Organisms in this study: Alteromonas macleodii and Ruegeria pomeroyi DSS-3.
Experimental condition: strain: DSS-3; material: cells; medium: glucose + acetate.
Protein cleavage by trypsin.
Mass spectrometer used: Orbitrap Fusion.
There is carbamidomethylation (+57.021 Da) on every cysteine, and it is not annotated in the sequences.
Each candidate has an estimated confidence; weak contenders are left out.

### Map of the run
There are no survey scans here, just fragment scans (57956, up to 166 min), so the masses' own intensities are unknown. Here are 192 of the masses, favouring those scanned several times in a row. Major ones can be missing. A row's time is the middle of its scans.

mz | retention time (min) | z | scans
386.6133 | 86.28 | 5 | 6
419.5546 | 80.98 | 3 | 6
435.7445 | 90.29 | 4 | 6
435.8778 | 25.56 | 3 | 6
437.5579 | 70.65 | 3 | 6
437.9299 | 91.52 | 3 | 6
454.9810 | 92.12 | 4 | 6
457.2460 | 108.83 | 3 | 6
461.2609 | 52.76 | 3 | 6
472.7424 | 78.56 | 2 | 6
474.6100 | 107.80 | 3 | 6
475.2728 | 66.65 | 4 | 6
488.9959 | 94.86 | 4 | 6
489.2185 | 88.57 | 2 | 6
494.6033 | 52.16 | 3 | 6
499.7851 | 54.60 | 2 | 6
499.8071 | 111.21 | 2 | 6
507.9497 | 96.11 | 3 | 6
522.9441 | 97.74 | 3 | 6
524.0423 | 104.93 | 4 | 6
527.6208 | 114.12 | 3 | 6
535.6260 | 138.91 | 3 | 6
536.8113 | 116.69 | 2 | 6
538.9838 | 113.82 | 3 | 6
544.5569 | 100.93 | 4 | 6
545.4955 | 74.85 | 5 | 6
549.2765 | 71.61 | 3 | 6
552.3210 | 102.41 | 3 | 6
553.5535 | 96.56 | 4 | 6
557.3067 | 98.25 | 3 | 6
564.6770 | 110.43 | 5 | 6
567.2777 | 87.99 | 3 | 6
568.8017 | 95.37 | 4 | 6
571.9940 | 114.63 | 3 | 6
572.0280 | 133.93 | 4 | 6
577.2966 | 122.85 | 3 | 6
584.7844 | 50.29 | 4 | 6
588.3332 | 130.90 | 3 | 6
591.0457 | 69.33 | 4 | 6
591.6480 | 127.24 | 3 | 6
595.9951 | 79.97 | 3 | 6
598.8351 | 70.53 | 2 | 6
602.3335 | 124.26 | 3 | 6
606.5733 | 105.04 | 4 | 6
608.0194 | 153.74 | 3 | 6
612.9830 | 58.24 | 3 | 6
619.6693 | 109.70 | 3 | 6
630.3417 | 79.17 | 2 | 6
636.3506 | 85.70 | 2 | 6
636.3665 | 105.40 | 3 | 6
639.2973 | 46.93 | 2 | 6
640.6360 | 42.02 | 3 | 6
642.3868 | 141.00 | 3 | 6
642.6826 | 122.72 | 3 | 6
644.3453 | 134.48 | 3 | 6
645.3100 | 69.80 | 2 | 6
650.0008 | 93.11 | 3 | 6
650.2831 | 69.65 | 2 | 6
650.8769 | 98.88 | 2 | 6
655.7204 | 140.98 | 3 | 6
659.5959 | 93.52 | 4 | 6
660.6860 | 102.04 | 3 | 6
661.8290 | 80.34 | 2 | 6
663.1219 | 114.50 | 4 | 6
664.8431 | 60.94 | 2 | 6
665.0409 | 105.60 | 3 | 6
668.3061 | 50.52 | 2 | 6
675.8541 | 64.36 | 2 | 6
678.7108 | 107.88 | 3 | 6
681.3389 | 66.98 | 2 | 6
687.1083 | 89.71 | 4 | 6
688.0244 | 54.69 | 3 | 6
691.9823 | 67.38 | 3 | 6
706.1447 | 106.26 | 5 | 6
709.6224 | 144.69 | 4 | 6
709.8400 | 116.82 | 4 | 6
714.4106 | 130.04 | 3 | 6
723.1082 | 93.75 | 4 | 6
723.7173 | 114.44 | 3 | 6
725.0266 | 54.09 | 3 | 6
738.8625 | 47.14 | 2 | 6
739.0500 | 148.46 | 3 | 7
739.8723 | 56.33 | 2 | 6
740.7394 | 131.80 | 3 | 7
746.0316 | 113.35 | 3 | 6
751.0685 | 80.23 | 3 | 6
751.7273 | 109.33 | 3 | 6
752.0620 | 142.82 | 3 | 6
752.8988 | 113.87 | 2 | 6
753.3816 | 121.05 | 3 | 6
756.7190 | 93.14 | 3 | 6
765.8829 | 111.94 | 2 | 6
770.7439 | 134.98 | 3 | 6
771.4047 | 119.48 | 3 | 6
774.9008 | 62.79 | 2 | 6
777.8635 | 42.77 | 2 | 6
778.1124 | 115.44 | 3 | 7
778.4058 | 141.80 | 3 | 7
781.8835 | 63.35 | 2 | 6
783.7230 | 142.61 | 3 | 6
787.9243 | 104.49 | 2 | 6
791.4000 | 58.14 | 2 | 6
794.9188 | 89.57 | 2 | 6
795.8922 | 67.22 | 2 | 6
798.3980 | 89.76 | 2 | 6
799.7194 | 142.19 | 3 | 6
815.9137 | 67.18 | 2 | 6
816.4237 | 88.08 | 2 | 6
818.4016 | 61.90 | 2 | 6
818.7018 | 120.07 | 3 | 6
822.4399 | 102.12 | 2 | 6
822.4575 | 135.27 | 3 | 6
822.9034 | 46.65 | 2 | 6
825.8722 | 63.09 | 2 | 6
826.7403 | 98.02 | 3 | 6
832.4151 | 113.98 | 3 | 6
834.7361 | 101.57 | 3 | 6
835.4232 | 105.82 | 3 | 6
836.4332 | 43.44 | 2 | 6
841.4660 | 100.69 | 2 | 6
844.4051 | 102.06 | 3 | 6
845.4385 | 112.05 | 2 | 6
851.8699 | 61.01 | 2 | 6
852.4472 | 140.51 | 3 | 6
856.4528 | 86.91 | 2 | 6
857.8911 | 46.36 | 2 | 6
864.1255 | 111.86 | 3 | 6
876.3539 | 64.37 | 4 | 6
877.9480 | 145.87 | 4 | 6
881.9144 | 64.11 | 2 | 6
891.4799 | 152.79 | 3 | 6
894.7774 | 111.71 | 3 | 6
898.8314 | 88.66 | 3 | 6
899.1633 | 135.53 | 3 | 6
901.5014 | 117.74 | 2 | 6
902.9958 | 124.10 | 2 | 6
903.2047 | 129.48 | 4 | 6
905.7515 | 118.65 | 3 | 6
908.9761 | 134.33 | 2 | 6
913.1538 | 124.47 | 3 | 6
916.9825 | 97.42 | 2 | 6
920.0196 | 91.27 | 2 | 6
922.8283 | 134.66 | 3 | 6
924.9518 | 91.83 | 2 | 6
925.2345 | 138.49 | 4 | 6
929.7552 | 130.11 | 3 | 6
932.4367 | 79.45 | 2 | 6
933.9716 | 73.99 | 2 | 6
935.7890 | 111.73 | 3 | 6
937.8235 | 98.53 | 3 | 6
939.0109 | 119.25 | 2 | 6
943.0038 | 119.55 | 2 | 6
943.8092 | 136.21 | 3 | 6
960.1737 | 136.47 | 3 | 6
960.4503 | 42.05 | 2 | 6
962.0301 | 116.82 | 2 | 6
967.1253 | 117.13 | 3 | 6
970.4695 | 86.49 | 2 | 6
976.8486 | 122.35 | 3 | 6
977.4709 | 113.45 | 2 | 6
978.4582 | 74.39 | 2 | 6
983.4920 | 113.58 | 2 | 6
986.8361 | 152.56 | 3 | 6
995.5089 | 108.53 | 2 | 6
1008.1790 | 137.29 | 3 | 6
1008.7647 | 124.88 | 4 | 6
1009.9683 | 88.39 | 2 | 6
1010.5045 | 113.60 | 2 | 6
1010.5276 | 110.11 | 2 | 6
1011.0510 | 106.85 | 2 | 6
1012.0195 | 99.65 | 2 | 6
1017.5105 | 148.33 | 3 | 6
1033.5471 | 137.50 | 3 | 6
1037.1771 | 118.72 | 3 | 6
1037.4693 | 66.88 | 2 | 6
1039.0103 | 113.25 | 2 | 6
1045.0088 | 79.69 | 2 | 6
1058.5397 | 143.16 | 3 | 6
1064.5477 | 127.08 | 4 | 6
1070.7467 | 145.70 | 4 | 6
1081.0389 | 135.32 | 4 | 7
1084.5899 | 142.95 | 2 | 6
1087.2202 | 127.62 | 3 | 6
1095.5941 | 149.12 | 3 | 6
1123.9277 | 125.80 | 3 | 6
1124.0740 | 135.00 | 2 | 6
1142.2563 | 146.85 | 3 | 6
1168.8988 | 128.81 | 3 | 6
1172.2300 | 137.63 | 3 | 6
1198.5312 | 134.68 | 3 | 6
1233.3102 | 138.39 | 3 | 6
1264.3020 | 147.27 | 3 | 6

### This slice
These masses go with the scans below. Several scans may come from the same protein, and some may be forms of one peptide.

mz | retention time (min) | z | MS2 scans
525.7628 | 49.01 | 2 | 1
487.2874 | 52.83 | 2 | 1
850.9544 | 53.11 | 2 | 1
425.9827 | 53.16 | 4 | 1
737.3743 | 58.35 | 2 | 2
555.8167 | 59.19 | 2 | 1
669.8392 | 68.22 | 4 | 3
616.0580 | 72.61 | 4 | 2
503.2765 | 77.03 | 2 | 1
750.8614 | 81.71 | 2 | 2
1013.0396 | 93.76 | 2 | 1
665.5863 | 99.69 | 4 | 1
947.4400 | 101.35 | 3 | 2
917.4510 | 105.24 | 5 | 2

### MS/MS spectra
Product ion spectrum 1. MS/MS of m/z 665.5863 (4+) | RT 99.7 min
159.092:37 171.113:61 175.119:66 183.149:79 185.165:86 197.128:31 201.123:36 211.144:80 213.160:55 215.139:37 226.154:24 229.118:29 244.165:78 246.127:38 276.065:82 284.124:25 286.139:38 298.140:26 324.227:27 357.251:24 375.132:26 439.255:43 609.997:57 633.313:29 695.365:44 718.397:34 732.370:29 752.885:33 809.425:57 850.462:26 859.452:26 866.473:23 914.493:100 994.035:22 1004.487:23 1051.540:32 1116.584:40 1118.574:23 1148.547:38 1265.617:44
Matched peaks:
- y2 +PK, 244.165
- y9, 1148.547
- y11++ +IK, 695.365
- y12++ +D, 752.885
- y13++ +I, 809.425
- y15++ +PL, 914.493
- y15+++, 609.997
- b2 +GL, 171.113
- b3 +D, 286.139
- y2-H2O, 226.154
- internal PLI, 324.227
- internal PLID, 439.255
Shortlist:
1) GLDCLDGTPLIDIKPNRCEFTPK, 90%
From: TsaA-like domain-containing protein (SPO2982, Q5LP68)

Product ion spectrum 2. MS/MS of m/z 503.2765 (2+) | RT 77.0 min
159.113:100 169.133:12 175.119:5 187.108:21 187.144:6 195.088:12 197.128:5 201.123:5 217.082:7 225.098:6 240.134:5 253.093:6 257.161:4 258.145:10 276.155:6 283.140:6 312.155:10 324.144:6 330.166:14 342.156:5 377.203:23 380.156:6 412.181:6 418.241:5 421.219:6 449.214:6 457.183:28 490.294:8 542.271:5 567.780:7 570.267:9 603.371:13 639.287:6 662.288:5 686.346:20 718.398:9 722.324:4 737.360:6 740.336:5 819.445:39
Matched peaks:
- y2 +EK, 276.155
- y3 +T, 377.203
- y5 +LL, 603.371
- y6 +D, 718.398
- y7 +T, 819.445
- b2 +SV, 187.108
- y2-H2O, 258.145
- a2, 159.113
- internal VT, 201.123
- internal TD, 217.082
- internal TDL-H2O, 312.155
- internal TDL, 330.166
Shortlist:
1) SVTDLLTEK, 99%
From: 6-aminohexanoate-dimer hydrolase, putative (SPO0810, Q5LV92)
Likely interfering peptide: HGFDLSTLPVDHPGQEQK, charge 4, m/z 502.00; its peaks: b2 195.088, b3 342.156, b4 457.183, b5 570.267, y6 686.346

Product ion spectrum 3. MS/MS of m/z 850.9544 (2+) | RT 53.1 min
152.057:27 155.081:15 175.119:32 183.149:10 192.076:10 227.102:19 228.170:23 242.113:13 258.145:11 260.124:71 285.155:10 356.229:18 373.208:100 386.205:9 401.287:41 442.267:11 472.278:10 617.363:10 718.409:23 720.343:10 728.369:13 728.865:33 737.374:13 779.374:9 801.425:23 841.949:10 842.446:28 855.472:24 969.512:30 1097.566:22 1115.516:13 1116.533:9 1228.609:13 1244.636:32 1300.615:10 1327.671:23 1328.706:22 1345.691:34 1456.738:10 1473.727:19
Matched peaks:
- y1 +R, 175.119
- y3 +LI, 401.287
- y5 +TD, 617.363
- y6 +T, 718.409
- y7 +H, 855.472
- y8 +N, 969.512
- y9 +Q, 1097.566
- y10 +F, 1244.636
- y11 +T, 1345.691
- y12 +Q, 1473.727
- y12++, 737.374
- y13++ +K, 801.425
- b2 +VK, 228.170
- b3 +Q, 356.229
- b11, 1300.615
- y11-H2O, 1327.671
- y12-H2O++, 728.369
- y12-NH3++, 728.865
- p-H2O++, 841.949
- p-NH3++, 842.446
Shortlist:
1) VKQTFQNHTTDLIR, 99%
From: Type I secretion target repeat protein (SPO3673, Q5LM90)

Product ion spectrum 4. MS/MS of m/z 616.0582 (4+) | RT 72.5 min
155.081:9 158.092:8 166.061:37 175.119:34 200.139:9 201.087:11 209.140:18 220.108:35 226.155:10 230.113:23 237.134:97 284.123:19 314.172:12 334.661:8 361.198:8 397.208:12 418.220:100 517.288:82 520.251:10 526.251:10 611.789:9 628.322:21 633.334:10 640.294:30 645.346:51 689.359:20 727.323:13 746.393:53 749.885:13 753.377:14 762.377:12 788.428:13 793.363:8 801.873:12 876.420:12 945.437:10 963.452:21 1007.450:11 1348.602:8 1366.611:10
Matched peaks:
- y1 +R, 175.119
- y2 +W, 361.198
- y3 +G, 418.220
- y4 +V, 517.288
- y5 +Q, 645.346
- y6 +T, 746.393
- y13++, 749.885
- b2 +VH, 237.134
- b5 +PGE, 520.251
- b6 +I, 633.334
- b7 +E, 762.377
- b8 +N, 876.420
- b9 +S, 963.452
- b15++, 801.873
- y1-NH3, 158.092
- y5-NH3, 628.322
- b9-H2O, 945.437
- b15-NH3++, 793.363
- a2, 209.140
- internal PG, 155.081
- internal PK, 226.155
- internal TQ, 230.113
- internal PGE, 284.123
- internal PGEI, 397.208
- internal PGEIE, 526.251
- internal PGEIEN, 640.294
Shortlist:
1) VHPGEIENSPPKDDSITQVGWR, 99%
From: Type I secretion target repeat protein (SPO3673, Q5LM90)

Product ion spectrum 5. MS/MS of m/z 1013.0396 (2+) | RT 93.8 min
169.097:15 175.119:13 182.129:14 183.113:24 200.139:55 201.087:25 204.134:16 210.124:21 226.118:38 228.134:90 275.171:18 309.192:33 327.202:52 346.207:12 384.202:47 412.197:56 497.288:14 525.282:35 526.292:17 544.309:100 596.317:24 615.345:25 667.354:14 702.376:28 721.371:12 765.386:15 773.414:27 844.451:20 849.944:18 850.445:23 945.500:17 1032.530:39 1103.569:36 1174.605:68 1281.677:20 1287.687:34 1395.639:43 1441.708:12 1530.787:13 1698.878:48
Matched peaks:
- y2 +GK, 204.134
- y3 +A, 275.171
- y4 +A, 346.207
- y6 +PT, 544.309
- y7 +A, 615.345
- y8 +S, 702.376
- y9 +A, 773.414
- y10 +A, 844.451
- y11 +T, 945.500
- y12 +S, 1032.530
- y13 +A, 1103.569
- y14 +A, 1174.605
- y15 +I, 1287.687
- y17 +GW, 1530.787
- y19 +PA, 1698.878
- y19++, 849.944
- b2 +QV, 228.134
- b3 +V, 327.202
- y6-H2O, 526.292
- b2-H2O, 210.124
- b3-H2O, 309.192
- b7-NH3, 721.371
- a2, 200.139
- internal PA, 169.097
- internal PAG, 226.118
- internal PAGW, 412.197
- internal PAGWI, 525.282
- internal PAGWIA, 596.317
- y19++ isotope, 850.445
Shortlist:
1) QVVPAGWIAASTAASAPTAAGK, 99%
From: 6-aminohexanoate-dimer hydrolase, putative (SPO0810, Q5LV92)

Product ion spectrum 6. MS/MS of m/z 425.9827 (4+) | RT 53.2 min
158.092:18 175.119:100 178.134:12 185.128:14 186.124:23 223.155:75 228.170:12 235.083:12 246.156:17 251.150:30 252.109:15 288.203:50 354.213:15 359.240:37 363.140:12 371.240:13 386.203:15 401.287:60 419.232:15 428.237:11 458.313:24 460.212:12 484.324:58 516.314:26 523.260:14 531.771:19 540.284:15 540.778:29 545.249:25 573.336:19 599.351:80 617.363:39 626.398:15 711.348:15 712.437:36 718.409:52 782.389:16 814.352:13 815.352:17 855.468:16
Same neutral mass as scan 3, in a different charge state and at about the same time. Shared peaks include that scan's b2, y1, y3, y5, y6 and y7.
Matched peaks:
- y1 +R, 175.119
- y2 +I, 288.203
- y3 +L, 401.287
- y4 +D, 516.314
- y5 +T, 617.363
- y6 +T, 718.409
- y7 +H, 855.468
- y7++, 428.237
- b2 +VK, 228.170
- y1-NH3, 158.092
- y5-H2O, 599.351
- y7-H2O++, 419.232
- y9-H2O++, 540.284
- y9-NH3++, 540.778
- internal NH, 252.109
Shortlist:
1) VKQTFQNHTTDLIR, 99%
From: Type I secretion target repeat protein (SPO3673, Q5LM90)
Likely interfering peptide: LRDCPGDVLAR, charge 3, m/z 424.56; its peaks: y2 246.156, y3 359.240, b4 545.249, y5 573.336, b7 814.352

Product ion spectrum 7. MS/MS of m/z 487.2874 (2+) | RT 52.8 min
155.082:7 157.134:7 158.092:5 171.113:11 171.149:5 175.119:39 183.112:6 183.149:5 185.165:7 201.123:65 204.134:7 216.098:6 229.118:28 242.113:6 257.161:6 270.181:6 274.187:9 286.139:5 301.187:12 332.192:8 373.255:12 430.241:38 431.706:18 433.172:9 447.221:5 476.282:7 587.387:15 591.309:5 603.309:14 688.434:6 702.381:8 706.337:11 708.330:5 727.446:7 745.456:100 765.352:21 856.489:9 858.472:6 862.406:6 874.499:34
Matched peaks:
- y1 +R, 175.119
- y2 +V, 274.187
- y3 +V, 373.255
- y5 +TL, 587.387
- y6 +T, 688.434
- y7 +G, 745.456
- y8 +E, 874.499
- b2 +VE, 229.118
- b3 +G, 286.139
- y1-NH3, 158.092
- y2-NH3, 257.161
- y7-H2O, 727.446
- y8-H2O, 856.489
- a2, 201.123
Shortlist:
1) VEGTTLVVR, 99%
From: TsaA-like domain-containing protein (SPO2982, Q5LP68)

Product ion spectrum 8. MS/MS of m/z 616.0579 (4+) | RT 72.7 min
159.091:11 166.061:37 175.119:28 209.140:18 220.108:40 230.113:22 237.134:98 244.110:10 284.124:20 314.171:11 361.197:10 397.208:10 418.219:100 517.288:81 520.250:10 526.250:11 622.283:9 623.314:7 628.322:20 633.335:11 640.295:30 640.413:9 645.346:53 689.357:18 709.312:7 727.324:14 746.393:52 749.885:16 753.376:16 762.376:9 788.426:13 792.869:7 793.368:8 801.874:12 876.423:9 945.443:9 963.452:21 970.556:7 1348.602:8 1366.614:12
Same precursor as scan 4 and at about the same time. Recurring here: scan 4's b15++, y1, y2, y3, y4, y5, y6 and y13++.
Matched peaks:
- y1 +R, 175.119
- y2 +W, 361.197
- y3 +G, 418.219
- y4 +V, 517.288
- y5 +Q, 645.346
- y6 +T, 746.393
- y13++, 749.885
- b2 +VH, 237.134
- b5 +PGE, 520.250
- b6 +I, 633.335
- b7 +E, 762.376
- b8 +N, 876.423
- b9 +S, 963.452
- b15++, 801.874
- y5-NH3, 628.322
- b9-H2O, 945.443
- b15-H2O++, 792.869
- a2, 209.140
- internal TQ, 230.113
- internal GW, 244.110
- internal PGE, 284.124
- internal PGEI, 397.208
- internal PGEIE, 526.250
- internal PGEIEN, 640.295
- Imm-W, 159.091
- b15-H2O++ isotope, 793.368
Shortlist:
1) VHPGEIENSPPKDDSITQVGWR, 99%
From: Type I secretion target repeat protein (SPO3673, Q5LM90)

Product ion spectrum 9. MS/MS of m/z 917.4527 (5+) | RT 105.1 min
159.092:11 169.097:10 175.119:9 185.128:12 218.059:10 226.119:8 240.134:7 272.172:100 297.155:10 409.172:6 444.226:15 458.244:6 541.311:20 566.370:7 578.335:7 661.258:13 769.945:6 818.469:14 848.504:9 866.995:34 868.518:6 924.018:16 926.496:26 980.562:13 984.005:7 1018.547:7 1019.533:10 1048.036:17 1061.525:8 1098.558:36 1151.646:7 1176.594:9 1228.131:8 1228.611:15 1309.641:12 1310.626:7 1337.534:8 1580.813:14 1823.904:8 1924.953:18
Matched peaks: nothing assigned
Shortlist: no peptide assigned

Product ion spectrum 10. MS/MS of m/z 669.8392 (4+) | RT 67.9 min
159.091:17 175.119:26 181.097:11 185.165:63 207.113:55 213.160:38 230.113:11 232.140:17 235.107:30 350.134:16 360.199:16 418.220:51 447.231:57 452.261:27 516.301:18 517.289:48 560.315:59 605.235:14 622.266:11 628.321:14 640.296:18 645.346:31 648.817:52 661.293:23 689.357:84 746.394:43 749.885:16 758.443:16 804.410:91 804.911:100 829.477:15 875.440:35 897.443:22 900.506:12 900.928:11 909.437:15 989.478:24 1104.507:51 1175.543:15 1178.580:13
Against scan 4, the neutral mass is about 215.12 Da heavier. Shared peaks include scan 4's y1, y3, y4, y5, y6 and y13++. Shifted by that mass, divided by the ion's charge: that scan's b2 to 452.261 (b4 here), b9 to 1178.580 (b11 here), b15++ to 909.437 (b17++ here).
Matched peaks:
- y1 +R, 175.119
- y3 +GW, 418.220
- y4 +V, 517.289
- y5 +Q, 645.346
- y6 +T, 746.394
- y13++, 749.885
- b4, 452.261
- b11, 1178.580
- b17++, 909.437
- y5-NH3, 628.321
- b17-NH3++, 900.928
- internal PGEIEN, 640.296
- Imm-W, 159.091
Shortlist:
1) SKVHPGEIENSPPKDDSITQVGWR, 90%
From: Type I secretion target repeat protein (SPO3673, Q5LM90)

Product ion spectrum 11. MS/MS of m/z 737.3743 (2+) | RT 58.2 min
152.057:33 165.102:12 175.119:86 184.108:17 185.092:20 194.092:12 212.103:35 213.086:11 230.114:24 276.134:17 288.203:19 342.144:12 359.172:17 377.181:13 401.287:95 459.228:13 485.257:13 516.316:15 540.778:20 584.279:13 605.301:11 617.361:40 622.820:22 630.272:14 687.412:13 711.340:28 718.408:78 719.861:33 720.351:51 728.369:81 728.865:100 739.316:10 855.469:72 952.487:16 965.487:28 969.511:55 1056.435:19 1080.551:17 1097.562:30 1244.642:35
Against scan 3, this peptide measures about 227.16 Da lighter. Recurring here: that scan's y1, y3, y5, y6, y7, y8, y9 and y10.
Matched peaks:
- y1 +R, 175.119
- y2 +I, 288.203
- y3 +L, 401.287
- y4 +D, 516.316
- y5 +T, 617.361
- y6 +T, 718.408
- y7 +H, 855.469
- y8 +N, 969.511
- y8++, 485.257
- y9 +Q, 1097.562
- y10 +F, 1244.642
- y10++, 622.820
- b2 +QT, 230.114
- b3 +F, 377.181
- y8-NH3, 952.487
- y9-NH3, 1080.551
- y9-NH3++, 540.778
- b2-H2O, 212.103
- b2-NH3, 213.086
- b3-H2O, 359.172
- b6-NH3, 739.316
- b9-NH3, 1056.435
- p-H2O++, 728.369
- p-NH3++, 728.865
- internal FQ, 276.134
Shortlist:
1) QTFQNHTTDLIR, 99%
From: Type I secretion target repeat protein (SPO3673, Q5LM90)

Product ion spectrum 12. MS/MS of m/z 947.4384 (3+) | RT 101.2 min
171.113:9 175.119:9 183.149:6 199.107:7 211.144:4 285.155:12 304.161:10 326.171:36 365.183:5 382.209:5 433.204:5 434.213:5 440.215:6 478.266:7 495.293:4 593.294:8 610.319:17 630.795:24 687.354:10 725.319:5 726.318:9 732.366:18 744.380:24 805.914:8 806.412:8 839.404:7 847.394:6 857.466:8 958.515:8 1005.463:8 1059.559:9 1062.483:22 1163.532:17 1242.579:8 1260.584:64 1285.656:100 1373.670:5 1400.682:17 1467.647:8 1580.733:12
Matched peaks:
- y1 +R, 175.119
- y2 +E, 304.161
- y3 +E, 433.204
- y5 +WI, 732.366
- y6 +D, 847.394
- y8 +GT, 1005.463
- y9 +G, 1062.483
- y10 +T, 1163.532
- y11 +P, 1260.584
- y11++, 630.795
- y12 +L, 1373.670
- b15, 1467.647
- b16 +L, 1580.733
- y11-H2O, 1242.579
- internal LP-CO, 183.149
- internal PT, 199.107
- internal LP, 211.144
- internal DLP, 326.171
- internal PHGAA, 434.213
Shortlist:
1) GNGPTSDLPHGAAYELPTGGTDWIEER, 90%
From: 6-aminohexanoate-dimer hydrolase, putative (SPO0810, Q5LV92)
Likely interfering peptide: LGNPLDPETTIGPMANVR, charge 2, m/z 947.99; its peaks: b2 171.113, b3 285.155, b4 382.209, b5 495.293, b6 610.319, y7 744.380, y8 857.466, y9 958.515, y10 1059.559, y12 1285.656, y13 1400.682

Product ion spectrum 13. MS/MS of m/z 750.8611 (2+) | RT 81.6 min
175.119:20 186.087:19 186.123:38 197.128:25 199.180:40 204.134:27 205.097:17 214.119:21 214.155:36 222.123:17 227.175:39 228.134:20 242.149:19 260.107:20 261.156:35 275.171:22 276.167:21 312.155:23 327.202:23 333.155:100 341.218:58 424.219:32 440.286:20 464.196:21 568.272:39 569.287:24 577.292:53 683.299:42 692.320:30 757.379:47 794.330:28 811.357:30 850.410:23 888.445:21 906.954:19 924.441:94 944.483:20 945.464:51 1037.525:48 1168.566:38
Matched peaks:
- y2 +GK, 204.134
- y3 +G, 261.156
- y4 +Y, 424.219
- y6 +GS, 568.272
- y7 +D, 683.299
- y8 +Q, 811.357
- y9 +L, 924.441
- y10 +I, 1037.525
- y11 +M, 1168.566
- b2 +FG, 205.097
- b3 +Q, 333.155
- b4 +M, 464.196
- y2-H2O, 186.123
- y8-NH3, 794.330
- internal GQ, 186.087
- internal IL-CO, 199.180
- internal LQ-CO, 214.155
- internal IL, 227.175
- internal LQ, 242.149
- internal QM, 260.107
Shortlist:
1) FGQMILQDGSYGGK, 99%
From: 6-aminohexanoate-dimer hydrolase, putative (SPO0810, Q5LV92)

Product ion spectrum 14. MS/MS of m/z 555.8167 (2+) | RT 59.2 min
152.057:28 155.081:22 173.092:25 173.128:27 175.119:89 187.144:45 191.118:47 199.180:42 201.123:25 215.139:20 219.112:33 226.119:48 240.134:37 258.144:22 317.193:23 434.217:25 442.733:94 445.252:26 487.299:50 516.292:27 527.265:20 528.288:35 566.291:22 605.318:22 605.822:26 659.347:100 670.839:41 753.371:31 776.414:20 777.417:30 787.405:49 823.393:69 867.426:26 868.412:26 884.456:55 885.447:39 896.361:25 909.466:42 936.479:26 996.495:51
Matched peaks:
- y1 +R, 175.119
- y5, 487.299
- y7 +GD, 659.347
- y8 +Q, 787.405
- y9 +P, 884.456
- y9++, 442.733
- y9-NH3, 867.426
- y9-NH3++, 434.217
- a2, 199.180
Shortlist:
1) LLPQGDGALAR, 99%
From: Membrane protein, putative (SPO2888, Q5LPG0)

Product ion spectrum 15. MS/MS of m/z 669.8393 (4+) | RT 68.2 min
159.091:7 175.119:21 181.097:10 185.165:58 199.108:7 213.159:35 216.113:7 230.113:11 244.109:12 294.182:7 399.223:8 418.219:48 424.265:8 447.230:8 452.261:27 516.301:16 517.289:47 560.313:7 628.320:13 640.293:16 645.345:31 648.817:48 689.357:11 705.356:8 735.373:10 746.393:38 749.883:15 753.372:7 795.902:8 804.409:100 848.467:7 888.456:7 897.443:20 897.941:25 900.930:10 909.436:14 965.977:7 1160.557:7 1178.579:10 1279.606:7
Same precursor as scan 10 and at about the same time. Recurring here: that scan's b11, b17++, y1, y3, y4, y5, y6 and y13++.
Matched peaks:
- y1 +R, 175.119
- y3 +GW, 418.219
- y4 +V, 517.289
- y5 +Q, 645.345
- y6 +T, 746.393
- y13++, 749.883
- b4, 452.261
- b7 +PGE, 735.373
- b8 +I, 848.467
- b11 +ENS, 1178.579
- b17++, 909.436
- b18++ +I, 965.977
- y5-NH3, 628.320
- b2-NH3, 199.108
- b11-H2O, 1160.557
- b17-NH3++, 900.930
- a4, 424.265
- internal GW-CO, 216.113
- internal TQ, 230.113
- internal GW, 244.109
- internal PGEIEN, 640.293
- Imm-W, 159.091
Shortlist:
1) SKVHPGEIENSPPKDDSITQVGWR, 90%
From: Type I secretion target repeat protein (SPO3673, Q5LM90)

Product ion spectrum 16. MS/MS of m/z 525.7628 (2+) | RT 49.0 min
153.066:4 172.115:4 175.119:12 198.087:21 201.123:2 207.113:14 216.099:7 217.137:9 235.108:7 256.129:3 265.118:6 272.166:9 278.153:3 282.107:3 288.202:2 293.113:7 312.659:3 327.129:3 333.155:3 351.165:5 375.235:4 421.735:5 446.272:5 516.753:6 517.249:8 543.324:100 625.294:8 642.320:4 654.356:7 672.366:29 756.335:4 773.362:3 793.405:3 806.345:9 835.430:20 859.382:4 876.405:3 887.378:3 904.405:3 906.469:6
Matched peaks:
- y1 +R, 175.119
- y2 +I, 288.202
- y3 +S, 375.235
- y4 +A, 446.272
- y5 +P, 543.324
- y5++, 272.166
- y6 +E, 672.366
- y7 +Y, 835.430
- y8 +A, 906.469
- b3 +GSA, 216.099
- b9, 876.405
- y6-H2O, 654.356
- b3-H2O, 198.087
- p-H2O++, 516.753
- p-NH3++, 517.249
- internal SI, 201.123
- internal AY-CO, 207.113
- internal AY, 235.108
- internal PAS, 256.129
- internal YE-CO, 265.118
- internal YE, 293.113
Shortlist:
1) GSAYEPASIR, 99%
From: 6-aminohexanoate-dimer hydrolase, putative (SPO0810, Q5LV92)
Likely interfering peptide: QELRDMMK, charge 2, m/z 525.76; its peaks: y2 278.153, b5 642.320, b6 773.362, y6 793.405, b7 904.405

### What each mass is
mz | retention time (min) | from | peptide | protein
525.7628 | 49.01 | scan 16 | GSAYEPASIR | 6-aminohexanoate-dimer hydrolase, putative (Q5LV92)
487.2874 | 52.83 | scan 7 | VEGTTLVVR | TsaA-like domain-containing protein (Q5LP68)
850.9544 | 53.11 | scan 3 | VKQTFQNHTTDLIR | Type I secretion target repeat protein (Q5LM90)
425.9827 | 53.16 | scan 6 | VKQTFQNHTTDLIR | Type I secretion target repeat protein (Q5LM90)
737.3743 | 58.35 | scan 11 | QTFQNHTTDLIR | Type I secretion target repeat protein (Q5LM90)
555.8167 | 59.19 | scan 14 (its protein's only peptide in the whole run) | LLPQGDGALAR | Membrane protein, putative (Q5LPG0) (rests on one peptide)
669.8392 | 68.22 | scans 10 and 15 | SKVHPGEIENSPPKDDSITQVGWR | Type I secretion target repeat protein (Q5LM90)
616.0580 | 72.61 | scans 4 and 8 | VHPGEIENSPPKDDSITQVGWR | Type I secretion target repeat protein (Q5LM90)
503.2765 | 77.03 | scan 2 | SVTDLLTEK | 6-aminohexanoate-dimer hydrolase, putative (Q5LV92)
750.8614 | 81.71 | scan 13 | FGQMILQDGSYGGK | 6-aminohexanoate-dimer hydrolase, putative (Q5LV92)
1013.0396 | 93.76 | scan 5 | QVVPAGWIAASTAASAPTAAGK | 6-aminohexanoate-dimer hydrolase, putative (Q5LV92)
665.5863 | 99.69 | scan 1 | GLDCLDGTPLIDIKPNRCEFTPK | TsaA-like domain-containing protein (Q5LP68)
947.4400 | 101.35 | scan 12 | GNGPTSDLPHGAAYELPTGGTDWIEER | 6-aminohexanoate-dimer hydrolase, putative (Q5LV92)
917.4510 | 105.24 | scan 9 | unknown | -

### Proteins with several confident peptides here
- Scans 1 and 7: 2 peptides of TsaA-like domain-containing protein (SPO2982, Q5LP68). These scans cover residues 119-150 of its 157 residues.
- Scans 2, 5, 12, 13 and 16: 5 peptides of 6-aminohexanoate-dimer hydrolase, putative (SPO0810, Q5LV92). These scans cover residues 64-90, 157-166, 240-248 and 285-320 of its 387 residues.
- Scans 3, 4, 6, 8, 10, 11 and 15: 4 peptides of Type I secretion target repeat protein (SPO3673, Q5LM90). These scans cover residues 248-261 and 315-338 of its 2164 residues.